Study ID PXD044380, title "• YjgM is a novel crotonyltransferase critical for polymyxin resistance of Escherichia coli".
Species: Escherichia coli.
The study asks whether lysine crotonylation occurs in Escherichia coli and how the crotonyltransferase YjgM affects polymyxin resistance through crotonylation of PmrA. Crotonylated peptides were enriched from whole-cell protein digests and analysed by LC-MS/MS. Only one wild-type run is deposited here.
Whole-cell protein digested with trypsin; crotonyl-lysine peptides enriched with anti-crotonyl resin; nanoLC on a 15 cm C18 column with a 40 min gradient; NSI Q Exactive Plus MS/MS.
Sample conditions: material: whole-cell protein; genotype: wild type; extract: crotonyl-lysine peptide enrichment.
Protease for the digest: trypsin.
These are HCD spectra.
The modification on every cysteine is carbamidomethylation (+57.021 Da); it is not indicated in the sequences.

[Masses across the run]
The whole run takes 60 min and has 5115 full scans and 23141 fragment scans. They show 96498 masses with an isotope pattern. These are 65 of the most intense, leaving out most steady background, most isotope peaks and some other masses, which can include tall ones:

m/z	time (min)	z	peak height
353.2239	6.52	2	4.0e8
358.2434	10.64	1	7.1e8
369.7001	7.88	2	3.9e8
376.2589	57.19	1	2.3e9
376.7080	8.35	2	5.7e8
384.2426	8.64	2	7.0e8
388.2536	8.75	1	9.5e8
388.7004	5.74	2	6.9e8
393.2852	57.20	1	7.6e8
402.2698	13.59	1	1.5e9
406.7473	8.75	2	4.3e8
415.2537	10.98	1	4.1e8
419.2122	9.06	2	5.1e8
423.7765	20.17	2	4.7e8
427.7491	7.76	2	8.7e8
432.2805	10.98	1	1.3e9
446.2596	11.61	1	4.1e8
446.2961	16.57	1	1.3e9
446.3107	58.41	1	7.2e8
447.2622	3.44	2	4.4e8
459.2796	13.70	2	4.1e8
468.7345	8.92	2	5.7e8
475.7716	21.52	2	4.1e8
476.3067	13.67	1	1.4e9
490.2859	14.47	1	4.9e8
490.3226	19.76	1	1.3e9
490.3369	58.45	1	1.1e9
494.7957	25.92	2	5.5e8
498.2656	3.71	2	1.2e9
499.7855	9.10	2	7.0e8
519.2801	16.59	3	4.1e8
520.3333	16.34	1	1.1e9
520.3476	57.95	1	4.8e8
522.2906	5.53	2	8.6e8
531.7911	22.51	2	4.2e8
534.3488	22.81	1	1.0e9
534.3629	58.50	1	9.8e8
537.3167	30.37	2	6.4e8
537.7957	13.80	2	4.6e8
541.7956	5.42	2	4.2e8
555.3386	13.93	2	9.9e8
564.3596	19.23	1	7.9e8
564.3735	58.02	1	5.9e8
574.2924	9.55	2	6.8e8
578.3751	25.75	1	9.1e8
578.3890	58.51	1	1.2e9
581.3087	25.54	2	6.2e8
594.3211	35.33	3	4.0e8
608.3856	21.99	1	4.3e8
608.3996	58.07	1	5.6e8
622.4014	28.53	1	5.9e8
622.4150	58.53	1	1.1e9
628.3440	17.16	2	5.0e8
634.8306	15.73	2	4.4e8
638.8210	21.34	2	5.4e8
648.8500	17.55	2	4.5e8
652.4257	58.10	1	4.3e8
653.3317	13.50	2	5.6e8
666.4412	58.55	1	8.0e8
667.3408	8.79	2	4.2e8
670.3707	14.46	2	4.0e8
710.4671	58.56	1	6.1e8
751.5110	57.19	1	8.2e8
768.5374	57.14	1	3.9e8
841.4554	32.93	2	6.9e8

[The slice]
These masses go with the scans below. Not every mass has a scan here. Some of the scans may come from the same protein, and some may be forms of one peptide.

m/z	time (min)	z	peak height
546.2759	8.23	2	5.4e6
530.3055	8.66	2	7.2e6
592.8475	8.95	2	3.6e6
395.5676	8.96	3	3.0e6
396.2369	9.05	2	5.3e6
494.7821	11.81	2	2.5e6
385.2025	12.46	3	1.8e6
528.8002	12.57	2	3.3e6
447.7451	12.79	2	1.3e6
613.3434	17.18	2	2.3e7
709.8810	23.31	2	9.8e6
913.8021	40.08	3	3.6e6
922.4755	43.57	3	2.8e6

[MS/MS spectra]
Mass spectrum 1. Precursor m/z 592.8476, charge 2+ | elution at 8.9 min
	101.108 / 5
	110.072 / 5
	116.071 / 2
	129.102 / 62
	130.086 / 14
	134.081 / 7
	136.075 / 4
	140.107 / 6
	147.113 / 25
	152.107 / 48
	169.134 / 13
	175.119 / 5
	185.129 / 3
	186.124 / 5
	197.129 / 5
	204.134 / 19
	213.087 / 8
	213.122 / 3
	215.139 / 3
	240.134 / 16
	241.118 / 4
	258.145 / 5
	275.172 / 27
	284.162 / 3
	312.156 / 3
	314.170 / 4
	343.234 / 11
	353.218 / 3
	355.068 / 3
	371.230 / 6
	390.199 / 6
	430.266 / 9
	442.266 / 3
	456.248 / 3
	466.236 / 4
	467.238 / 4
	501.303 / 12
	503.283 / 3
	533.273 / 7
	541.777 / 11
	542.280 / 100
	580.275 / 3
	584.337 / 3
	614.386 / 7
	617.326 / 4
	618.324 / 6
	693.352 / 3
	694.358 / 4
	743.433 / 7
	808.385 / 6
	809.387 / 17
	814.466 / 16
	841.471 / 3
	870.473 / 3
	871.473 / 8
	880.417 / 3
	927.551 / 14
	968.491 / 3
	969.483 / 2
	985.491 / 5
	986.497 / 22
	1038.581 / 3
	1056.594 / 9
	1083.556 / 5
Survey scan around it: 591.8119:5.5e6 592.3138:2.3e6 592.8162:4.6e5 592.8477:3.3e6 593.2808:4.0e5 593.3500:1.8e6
First choice: KEIAEIASK(cr)K - firm, 98%
Annotation: 147.113: y1 | 343.234: y2 | 430.266: y3 | 501.303: y4 | 614.386: y5 | 743.433: y6 | 814.466: y7 | 927.551: y8 | 1056.594: y9 | 258.145: b2 | 371.230: b3 | 442.266: b4 | 1038.581: b9 | 129.102: y1-18 | 130.086: y1-17 | 240.134: b2-18 | 241.118: b2-17 | 353.218: b3-18 | 101.108: a1 | 584.337: precursor-17^2 | 314.170: internal-EIA

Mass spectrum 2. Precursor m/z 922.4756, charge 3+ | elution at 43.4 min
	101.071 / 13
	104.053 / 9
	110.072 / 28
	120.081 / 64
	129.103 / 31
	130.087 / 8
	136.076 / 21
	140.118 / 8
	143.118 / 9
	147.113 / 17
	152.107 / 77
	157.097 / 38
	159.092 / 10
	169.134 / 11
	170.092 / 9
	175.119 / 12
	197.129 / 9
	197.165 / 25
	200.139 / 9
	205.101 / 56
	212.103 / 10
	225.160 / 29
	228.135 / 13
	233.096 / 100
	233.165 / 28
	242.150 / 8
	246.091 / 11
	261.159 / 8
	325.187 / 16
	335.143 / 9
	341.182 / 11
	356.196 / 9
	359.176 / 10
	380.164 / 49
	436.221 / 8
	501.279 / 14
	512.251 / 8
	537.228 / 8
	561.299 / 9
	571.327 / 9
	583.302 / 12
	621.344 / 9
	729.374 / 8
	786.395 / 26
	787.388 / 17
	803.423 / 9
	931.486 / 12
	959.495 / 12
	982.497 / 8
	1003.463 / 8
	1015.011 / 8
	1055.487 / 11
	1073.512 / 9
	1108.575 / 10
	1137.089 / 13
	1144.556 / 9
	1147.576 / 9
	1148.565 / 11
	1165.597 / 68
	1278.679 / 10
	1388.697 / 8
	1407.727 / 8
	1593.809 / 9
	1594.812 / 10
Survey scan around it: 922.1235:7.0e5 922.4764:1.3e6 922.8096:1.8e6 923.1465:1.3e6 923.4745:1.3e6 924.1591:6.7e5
First choice: TMFIGGLQGAK(cr)WEIPHQEIQNATK - firm, 99%
Annotation: 147.113: y1 | 561.299: y5 | 803.423: y7 | 931.486: y8 | 1165.597: y10 | 583.302: y10^2 | 1278.679: y11 | 1407.727: y12 | 1593.809: y13 | 959.495: y16^2 | 1108.575: y19^2 | 1137.089: y20^2 | 233.096: b2 | 380.164: b3 | 129.103: y1-18 | 130.087: y1-17 | 786.395: y7-17 | 1147.576: y10-18 | 1148.565: y10-17 | 1015.011: y17-17^2 | 205.101: a2 | 228.135: internal-IGG | 233.165: internal-FI-28 | 242.150: internal-LQ | 261.159: internal-FI | 325.187: internal-GAK(cr) | 512.251: internal-K(cr)WE | 101.071: imm(Q) | 104.053: imm(M) | 110.072: imm(H) | 120.081: imm(F) | 159.092: imm(W) | 1594.812: y13 isotope

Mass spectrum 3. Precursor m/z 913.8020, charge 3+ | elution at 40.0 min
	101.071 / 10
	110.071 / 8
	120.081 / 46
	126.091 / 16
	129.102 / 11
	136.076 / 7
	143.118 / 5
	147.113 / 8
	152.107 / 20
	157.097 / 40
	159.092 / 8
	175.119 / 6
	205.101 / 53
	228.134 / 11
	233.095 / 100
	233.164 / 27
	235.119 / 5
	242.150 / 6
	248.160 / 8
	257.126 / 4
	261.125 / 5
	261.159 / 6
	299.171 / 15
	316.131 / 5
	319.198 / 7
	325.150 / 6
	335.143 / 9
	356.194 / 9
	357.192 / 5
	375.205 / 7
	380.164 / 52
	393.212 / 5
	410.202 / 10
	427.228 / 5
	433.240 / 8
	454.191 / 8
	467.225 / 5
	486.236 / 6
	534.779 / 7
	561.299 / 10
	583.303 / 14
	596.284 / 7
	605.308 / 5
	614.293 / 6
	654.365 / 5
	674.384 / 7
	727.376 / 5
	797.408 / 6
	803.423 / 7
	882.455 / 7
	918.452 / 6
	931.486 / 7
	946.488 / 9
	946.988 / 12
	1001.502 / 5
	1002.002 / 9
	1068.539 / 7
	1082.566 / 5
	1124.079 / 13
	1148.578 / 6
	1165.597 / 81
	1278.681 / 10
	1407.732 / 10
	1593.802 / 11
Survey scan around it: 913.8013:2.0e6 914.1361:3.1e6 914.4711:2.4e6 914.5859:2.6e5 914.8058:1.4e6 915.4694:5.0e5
Against scan 2, this peptide measures about 26.02 Da lighter. Shared peaks include scan 2's y5, y7, y8, y10, y10^2, y11, y12 and y13. Shifted by that mass, divided by the ion's charge: that scan's y16^2 to 946.488, y20^2 to 1124.079.
First choice: TMFIGGLQGAK(ac)WEIPHQEIQNATK - good, 90%
Annotation: 147.113: y1 | 248.160: y2 | 319.198: y3 | 433.240: y4 | 561.299: y5 | 674.384: y6 | 803.423: y7 | 931.486: y8 | 1068.539: y9 | 534.779: y9^2 | 1165.597: y10 | 583.303: y10^2 | 1278.681: y11 | 1407.732: y12 | 1593.802: y13 | 797.408: y13^2 | 882.455: y14^2 | 946.488: y16^2 | 1124.079: y20^2 | 233.095: b2 | 380.164: b3 | 129.102: y1-18 | 393.212: y7-18^2 | 1148.578: y10-17 | 1002.002: y17-17^2 | 205.101: a2 | 228.134: internal-IGG | 233.164: internal-FI-28 | 235.119: internal-PH | 242.150: internal-LQ | 257.126: internal-QGA | 261.159: internal-FI | 299.171: internal-GLQ | 316.131: internal-WE | 356.194: internal-IQN | 357.192: internal-K(ac)W | 375.205: internal-FIGG | 427.228: internal-QGAK(ac) | 486.236: internal-K(ac)WE | 605.308: internal-PHQEI | 101.071: imm(Q) | 110.071: imm(H) | 120.081: imm(F) | 126.091: imm(K(ac)-17) | 143.118: imm(K(ac)) | 159.092: imm(W) | 946.988: y16^2 isotope

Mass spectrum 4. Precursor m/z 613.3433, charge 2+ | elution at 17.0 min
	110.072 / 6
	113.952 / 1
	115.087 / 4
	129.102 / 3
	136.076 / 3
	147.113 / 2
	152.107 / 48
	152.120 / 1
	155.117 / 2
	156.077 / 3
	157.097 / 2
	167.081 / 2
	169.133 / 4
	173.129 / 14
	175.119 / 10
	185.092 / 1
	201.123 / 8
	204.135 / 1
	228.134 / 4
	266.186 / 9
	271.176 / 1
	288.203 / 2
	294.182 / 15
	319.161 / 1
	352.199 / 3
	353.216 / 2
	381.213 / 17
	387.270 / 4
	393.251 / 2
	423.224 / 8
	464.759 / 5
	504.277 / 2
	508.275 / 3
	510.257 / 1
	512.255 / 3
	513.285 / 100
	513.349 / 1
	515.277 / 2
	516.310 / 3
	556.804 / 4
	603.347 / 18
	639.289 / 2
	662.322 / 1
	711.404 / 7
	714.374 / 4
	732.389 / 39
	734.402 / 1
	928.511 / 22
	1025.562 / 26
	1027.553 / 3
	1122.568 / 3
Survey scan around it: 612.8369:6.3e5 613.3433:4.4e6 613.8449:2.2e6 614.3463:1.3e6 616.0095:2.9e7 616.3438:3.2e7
First choice: LSPK(cr)ESEVLR - firm, 99%
Annotation: 175.119: y1 | 288.203: y2 | 387.270: y3 | 516.310: y4 | 603.347: y5 | 732.389: y6 | 928.511: y7 | 464.759: y7^2 | 1025.562: y8 | 513.285: y8^2 | 556.804: y9^2 | 201.123: b2 | 271.176: y2-17 | 714.374: y6-18 | 504.277: y8-18^2 | 173.129: a2 | 157.097: internal-SP-28 | 167.081: internal-SP-18 | 185.092: internal-SP | 266.186: internal-PK(cr)-28 | 294.182: internal-PK(cr) | 381.213: internal-SPK(cr) | 423.224: internal-PK(cr)E | 510.257: internal-SPK(cr)E

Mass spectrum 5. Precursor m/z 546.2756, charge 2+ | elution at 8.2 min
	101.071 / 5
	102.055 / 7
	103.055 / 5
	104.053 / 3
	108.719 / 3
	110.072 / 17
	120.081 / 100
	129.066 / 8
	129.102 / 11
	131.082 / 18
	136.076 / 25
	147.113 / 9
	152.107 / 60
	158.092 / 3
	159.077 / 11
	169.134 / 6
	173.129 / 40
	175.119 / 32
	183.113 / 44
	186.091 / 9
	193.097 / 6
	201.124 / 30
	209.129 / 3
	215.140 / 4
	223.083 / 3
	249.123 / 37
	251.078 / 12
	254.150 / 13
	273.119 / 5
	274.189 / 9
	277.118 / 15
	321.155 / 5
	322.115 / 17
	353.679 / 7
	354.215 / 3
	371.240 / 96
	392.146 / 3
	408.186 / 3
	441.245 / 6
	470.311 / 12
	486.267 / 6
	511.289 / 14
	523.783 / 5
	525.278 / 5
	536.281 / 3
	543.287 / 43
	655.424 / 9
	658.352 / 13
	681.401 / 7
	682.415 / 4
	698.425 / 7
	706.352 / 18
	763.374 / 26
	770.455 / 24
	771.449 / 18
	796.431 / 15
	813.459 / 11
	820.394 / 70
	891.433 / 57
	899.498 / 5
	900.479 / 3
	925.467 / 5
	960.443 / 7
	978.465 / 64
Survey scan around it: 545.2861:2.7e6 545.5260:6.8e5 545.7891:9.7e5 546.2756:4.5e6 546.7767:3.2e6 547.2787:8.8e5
First choice: ISAGGYGDK(cr)R - firm, 99%
Annotation: 175.119: y1 | 371.240: y2 | 486.267: y3 | 543.287: y4 | 706.352: y5 | 353.679: y5^2 | 763.374: y6 | 820.394: y7 | 891.433: y8 | 978.465: y9 | 201.124: b2 | 158.092: y1-17 | 354.215: y2-17 | 525.278: y4-18 | 183.113: b2-18 | 254.150: b3-18 | 173.129: a2 | 101.071: internal-AG-28 | 129.066: internal-AG | 131.082: internal-SA-28 | 159.077: internal-SA | 273.119: internal-SAGG | 136.076: imm(Y)

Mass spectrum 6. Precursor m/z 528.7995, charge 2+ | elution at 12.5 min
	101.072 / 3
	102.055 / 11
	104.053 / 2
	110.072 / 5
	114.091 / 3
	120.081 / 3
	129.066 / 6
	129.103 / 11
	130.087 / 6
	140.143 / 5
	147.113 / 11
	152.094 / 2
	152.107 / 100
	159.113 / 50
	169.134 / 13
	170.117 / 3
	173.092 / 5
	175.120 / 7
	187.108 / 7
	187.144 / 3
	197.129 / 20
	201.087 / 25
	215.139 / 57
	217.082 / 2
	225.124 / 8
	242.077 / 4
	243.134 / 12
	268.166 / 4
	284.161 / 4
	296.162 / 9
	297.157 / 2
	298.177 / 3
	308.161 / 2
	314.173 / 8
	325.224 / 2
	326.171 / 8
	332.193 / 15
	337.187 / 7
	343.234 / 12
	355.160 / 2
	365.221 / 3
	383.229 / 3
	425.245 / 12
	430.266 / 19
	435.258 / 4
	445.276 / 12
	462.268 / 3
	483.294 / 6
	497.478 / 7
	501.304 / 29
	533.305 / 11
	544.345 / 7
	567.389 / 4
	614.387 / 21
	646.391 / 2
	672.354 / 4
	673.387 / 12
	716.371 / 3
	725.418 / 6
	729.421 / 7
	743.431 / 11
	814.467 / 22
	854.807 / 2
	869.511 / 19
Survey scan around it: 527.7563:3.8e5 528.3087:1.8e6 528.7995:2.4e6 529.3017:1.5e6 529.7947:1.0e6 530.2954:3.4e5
Compared with scan 1, this peptide measures about 128.10 Da lighter. The peaks in common include scan 1's y1, y2, y3, y4, y5, y6 and y7. Moved by the same mass: scan 1's b3 to 243.134 (b2 here), b4 to 314.173 (b3 here).
First choice: EIAEIASK(cr)K - firm, 99%
Annotation: 147.113: y1 | 343.234: y2 | 430.266: y3 | 501.304: y4 | 614.387: y5 | 743.431: y6 | 814.467: y7 | 243.134: b2 | 314.173: b3 | 129.103: y1-18 | 130.087: y1-17 | 325.224: y2-18 | 483.294: y4-18 | 725.418: y6-18 | 225.124: b2-18 | 296.162: b3-18 | 102.055: a1 | 215.139: a2

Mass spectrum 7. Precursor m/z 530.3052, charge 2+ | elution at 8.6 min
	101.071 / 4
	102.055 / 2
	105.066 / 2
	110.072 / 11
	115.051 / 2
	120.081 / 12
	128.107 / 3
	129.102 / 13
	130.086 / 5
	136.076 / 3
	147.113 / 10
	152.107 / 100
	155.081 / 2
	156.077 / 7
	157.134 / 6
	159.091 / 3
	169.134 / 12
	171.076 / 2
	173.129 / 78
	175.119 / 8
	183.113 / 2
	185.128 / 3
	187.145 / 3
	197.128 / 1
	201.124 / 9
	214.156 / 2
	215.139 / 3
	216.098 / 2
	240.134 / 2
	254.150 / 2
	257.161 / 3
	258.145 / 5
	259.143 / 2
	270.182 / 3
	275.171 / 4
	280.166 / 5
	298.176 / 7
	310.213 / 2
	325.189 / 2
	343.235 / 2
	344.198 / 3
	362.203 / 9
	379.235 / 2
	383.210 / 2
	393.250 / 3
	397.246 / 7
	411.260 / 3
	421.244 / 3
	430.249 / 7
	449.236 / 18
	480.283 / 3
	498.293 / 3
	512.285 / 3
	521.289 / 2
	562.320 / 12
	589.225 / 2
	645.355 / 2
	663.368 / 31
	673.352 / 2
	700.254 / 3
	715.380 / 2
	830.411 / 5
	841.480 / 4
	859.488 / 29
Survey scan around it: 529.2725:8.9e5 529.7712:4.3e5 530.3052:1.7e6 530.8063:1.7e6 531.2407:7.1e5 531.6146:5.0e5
First choice: SIK(cr)TISSQK - firm, 99%
Annotation: 147.113: y1 | 275.171: y2 | 362.203: y3 | 449.236: y4 | 562.320: y5 | 663.368: y6 | 859.488: y7 | 430.249: y7^2 | 201.124: b2 | 397.246: b3 | 498.293: b4 | 129.102: y1-18 | 130.086: y1-17 | 257.161: y2-18 | 258.145: y2-17 | 645.355: y6-18 | 841.480: y7-18 | 421.244: y7-18^2 | 183.113: b2-18 | 379.235: b3-18 | 480.283: b4-18 | 173.129: a2 | 187.145: internal-TI-28 | 197.128: internal-TI-18 | 215.139: internal-TI | 216.098: internal-SQ | 270.182: internal-K(cr)T-28 | 280.166: internal-K(cr)T-18 | 298.176: internal-K(cr)T | 310.213: internal-IK(cr) | 393.250: internal-IK(cr)T-18 | 411.260: internal-IK(cr)T | 101.071: imm(Q)

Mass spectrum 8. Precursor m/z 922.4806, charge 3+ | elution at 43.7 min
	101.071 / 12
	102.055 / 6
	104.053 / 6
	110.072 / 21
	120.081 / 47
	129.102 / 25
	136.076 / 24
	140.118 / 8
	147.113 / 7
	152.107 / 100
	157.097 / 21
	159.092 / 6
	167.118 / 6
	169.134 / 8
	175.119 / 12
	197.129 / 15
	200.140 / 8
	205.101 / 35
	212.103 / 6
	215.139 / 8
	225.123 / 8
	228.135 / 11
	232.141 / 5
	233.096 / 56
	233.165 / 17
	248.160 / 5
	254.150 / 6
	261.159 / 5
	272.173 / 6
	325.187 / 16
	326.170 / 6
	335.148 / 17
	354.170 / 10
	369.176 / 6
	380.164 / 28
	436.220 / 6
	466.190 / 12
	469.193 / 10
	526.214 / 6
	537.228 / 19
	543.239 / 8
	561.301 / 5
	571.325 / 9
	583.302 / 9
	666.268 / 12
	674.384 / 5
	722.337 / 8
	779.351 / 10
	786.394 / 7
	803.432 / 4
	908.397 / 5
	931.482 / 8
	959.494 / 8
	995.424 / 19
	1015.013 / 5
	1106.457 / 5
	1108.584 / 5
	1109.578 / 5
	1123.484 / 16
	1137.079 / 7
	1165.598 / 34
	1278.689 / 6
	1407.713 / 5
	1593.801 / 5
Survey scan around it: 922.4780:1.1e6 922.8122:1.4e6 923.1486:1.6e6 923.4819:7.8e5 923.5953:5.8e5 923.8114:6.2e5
Same precursor as scan 2 and at about the same time. Shared peaks include that scan's y10, y10^2, y11, y12, y13, y16^2, y19^2 and y20^2.
First choice: TMFIGGLQGAK(cr)WEIPHQEIQNATK - good, 90%
Annotation: 147.113: y1 | 248.160: y2 | 561.301: y5 | 674.384: y6 | 803.432: y7 | 931.482: y8 | 1165.598: y10 | 583.302: y10^2 | 1278.689: y11 | 1407.713: y12 | 1593.801: y13 | 959.494: y16^2 | 1108.584: y19^2 | 1137.079: y20^2 | 233.096: b2 | 380.164: b3 | 129.102: y1-18 | 786.394: y7-17 | 1015.013: y17-17^2 | 205.101: a2 | 228.135: internal-IGG | 325.187: internal-GAK(cr) | 101.071: imm(Q) | 102.055: imm(E) | 104.053: imm(M) | 110.072: imm(H) | 120.081: imm(F) | 159.092: imm(W)

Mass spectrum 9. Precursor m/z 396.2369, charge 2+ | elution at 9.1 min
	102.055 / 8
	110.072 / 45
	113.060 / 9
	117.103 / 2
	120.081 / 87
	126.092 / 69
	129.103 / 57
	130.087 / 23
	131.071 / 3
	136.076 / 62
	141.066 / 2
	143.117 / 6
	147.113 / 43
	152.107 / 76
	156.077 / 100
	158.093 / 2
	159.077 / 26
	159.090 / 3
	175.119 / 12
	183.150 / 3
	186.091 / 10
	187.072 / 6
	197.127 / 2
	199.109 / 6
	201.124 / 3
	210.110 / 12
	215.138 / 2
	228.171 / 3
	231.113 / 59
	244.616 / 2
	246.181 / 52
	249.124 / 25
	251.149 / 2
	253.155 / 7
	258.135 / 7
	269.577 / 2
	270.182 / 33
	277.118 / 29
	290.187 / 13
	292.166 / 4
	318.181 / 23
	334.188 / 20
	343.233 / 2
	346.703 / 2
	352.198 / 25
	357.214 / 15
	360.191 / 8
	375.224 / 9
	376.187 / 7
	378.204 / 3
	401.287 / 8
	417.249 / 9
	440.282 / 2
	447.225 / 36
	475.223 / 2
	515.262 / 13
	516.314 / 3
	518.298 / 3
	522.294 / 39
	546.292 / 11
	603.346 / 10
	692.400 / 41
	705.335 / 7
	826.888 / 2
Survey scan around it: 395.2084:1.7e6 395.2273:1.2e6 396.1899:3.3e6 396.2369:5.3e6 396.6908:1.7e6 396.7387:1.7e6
First choice: no reliable match

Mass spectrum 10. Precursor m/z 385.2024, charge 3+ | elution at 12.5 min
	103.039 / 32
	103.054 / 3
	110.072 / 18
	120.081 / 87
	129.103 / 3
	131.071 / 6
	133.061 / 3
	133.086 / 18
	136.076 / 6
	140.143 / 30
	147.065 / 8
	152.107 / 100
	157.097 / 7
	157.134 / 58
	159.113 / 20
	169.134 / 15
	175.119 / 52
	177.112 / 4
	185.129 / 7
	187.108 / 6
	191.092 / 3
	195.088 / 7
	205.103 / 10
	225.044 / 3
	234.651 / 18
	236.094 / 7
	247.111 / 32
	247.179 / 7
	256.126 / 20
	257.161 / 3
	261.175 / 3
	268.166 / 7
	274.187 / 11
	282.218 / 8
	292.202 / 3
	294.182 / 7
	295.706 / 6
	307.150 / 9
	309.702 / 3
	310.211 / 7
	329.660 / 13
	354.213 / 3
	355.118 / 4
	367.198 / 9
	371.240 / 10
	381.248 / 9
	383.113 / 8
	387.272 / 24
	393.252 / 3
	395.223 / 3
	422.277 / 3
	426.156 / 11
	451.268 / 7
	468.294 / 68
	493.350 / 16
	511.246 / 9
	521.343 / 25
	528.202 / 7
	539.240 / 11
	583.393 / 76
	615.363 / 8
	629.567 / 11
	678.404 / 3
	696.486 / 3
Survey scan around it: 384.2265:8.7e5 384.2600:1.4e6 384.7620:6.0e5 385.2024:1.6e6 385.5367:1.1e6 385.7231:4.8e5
First choice: ACHGLFPK(cr)R - firm, 99%
Annotation: 175.119: y1 | 371.240: y2 | 468.294: y3 | 234.651: y3^2 | 615.363: y4 | 426.156: b4 | 539.240: b5 | 354.213: y2-17 | 451.268: y3-17 | 511.246: a5 | 355.118: internal-CHG | 110.072: imm(H) | 120.081: imm(F)

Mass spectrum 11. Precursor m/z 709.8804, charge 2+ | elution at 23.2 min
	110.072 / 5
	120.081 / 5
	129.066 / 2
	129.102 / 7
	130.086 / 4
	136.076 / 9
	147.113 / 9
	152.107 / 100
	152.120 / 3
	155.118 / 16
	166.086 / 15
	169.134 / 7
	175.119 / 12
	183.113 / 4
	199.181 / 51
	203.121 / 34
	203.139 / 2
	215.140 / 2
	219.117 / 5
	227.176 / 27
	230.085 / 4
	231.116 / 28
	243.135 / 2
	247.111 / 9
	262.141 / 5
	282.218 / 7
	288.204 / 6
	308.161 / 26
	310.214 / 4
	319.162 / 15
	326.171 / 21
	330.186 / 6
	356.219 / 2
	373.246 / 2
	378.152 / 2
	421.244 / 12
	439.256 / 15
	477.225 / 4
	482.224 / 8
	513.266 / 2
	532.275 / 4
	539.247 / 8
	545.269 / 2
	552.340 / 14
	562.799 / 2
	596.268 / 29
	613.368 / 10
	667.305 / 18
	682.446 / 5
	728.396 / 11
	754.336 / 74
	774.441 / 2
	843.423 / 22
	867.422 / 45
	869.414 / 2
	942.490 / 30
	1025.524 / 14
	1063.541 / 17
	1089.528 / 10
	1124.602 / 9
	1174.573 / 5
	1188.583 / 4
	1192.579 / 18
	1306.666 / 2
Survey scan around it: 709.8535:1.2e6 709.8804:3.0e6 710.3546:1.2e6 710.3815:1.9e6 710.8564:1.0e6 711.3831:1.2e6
First choice: LLEK(cr)ISAGGYGDK - firm, 99%
Annotation: 147.113: y1 | 262.141: y2 | 319.162: y3 | 482.224: y4 | 539.247: y5 | 596.268: y6 | 667.305: y7 | 754.336: y8 | 867.422: y9 | 1063.541: y10 | 532.275: y10^2 | 1192.579: y11 | 227.176: b2 | 356.219: b3 | 552.340: b4 | 129.102: y1-18 | 130.086: y1-17 | 1174.573: y11-18 | 199.181: a2 | 129.066: internal-AG | 215.140: internal-LE-28 | 243.135: internal-LE | 282.218: internal-K(cr)I-28 | 308.161: internal-EK(cr)-18 | 310.214: internal-K(cr)I | 326.171: internal-EK(cr) | 421.244: internal-LEK(cr)-18 | 439.256: internal-LEK(cr) | 136.076: imm(Y)

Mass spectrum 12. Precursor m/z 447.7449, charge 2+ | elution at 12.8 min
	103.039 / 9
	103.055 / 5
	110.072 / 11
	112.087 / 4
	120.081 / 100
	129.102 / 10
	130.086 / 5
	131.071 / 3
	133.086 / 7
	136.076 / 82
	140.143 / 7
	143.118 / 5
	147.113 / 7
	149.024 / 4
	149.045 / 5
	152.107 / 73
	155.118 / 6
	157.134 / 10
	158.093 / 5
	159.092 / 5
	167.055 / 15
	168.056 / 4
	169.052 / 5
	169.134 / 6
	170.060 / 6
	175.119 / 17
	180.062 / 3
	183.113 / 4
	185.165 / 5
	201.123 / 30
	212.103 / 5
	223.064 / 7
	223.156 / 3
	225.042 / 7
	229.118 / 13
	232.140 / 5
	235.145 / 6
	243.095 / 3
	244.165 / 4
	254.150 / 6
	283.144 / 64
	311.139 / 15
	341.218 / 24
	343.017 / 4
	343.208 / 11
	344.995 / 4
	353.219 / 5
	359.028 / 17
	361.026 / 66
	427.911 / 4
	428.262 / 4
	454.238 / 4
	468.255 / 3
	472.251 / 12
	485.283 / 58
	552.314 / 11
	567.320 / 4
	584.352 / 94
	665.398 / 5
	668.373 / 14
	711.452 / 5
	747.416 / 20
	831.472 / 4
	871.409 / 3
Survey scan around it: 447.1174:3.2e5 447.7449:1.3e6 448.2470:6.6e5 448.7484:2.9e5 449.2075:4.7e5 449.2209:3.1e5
First choice: FYVGK(cr)GR - firm, 99%
Annotation: 175.119: y1 | 232.140: y2 | 428.262: y3 | 485.283: y4 | 584.352: y5 | 747.416: y6 | 311.139: b2 | 158.093: y1-17 | 468.255: y4-17 | 567.320: y5-17 | 283.144: a2 | 254.150: internal-GK(cr) | 353.219: internal-VGK(cr) | 112.087: imm(R-17) | 120.081: imm(F) | 136.076: imm(Y)

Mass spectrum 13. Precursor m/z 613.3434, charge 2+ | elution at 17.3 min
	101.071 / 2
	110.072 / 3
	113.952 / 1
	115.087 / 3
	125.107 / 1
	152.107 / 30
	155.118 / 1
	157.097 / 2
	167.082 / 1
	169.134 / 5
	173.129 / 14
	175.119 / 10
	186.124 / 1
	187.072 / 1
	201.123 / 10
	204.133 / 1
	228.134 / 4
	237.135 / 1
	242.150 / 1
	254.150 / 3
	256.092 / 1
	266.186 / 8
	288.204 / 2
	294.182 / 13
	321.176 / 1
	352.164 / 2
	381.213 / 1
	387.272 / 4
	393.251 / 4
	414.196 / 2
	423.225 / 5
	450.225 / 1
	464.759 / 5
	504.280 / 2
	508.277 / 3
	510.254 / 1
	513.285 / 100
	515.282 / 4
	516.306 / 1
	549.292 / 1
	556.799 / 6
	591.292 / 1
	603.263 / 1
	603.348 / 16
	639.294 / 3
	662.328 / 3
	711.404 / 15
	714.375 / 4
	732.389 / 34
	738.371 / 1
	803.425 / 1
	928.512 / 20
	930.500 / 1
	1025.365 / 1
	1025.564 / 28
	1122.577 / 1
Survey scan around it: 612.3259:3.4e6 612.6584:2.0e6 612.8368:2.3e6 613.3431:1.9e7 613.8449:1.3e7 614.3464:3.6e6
The same precursor as scan 4 and at about the same time. The peaks in common include scan 4's y3, y5, y6, y7, y7^2, y8, y8^2 and y9^2.
First choice: LSPK(cr)ESEVLR - firm, 99%
Annotation: 175.119: y1 | 288.204: y2 | 387.272: y3 | 603.348: y5 | 732.389: y6 | 928.512: y7 | 464.759: y7^2 | 1025.564: y8 | 513.285: y8^2 | 556.799: y9^2 | 201.123: b2 | 714.375: y6-18 | 504.280: y8-18^2 | 173.129: a2 | 266.186: internal-PK(cr)-28 | 294.182: internal-PK(cr) | 381.213: internal-SPK(cr) | 423.225: internal-PK(cr)E | 510.254: internal-SPK(cr)E | 738.371: internal-PK(cr)ESEV

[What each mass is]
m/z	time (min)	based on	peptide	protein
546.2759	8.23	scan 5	ISAGGYGDK(cr)R	rcsB
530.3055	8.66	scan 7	SIK(cr)TISSQK	rcsB
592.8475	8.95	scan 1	KEIAEIASK(cr)K	ybjX
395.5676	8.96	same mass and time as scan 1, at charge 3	KEIAEIASK(cr)K	ybjX
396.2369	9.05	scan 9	unassigned	-
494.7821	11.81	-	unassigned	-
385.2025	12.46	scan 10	ACHGLFPK(cr)R	ybjX
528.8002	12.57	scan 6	EIAEIASK(cr)K	ybjX
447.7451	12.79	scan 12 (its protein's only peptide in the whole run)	FYVGK(cr)GR	tatC (rests on one peptide)
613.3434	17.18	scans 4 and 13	LSPK(cr)ESEVLR	rcsB
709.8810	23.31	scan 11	LLEK(cr)ISAGGYGDK	rcsB
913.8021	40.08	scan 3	TMFIGGLQGAK(ac)WEIPHQEIQNATK	ybjX
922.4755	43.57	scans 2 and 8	TMFIGGLQGAK(cr)WEIPHQEIQNATK	ybjX

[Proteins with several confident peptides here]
- Scans 1, 2, 3, 6, 8 and 10: 4 peptides of Uncharacterized protein YbjX (ybjX, P75829). These scans cover residues 195-227 and 297-306 of its 330 residues.
- Scans 4, 5, 7, 11 and 13: 4 peptides of Transcriptional regulatory protein RcsB (rcsB, P69409). These scans cover residues 137-160 and 178-186 of its 216 residues.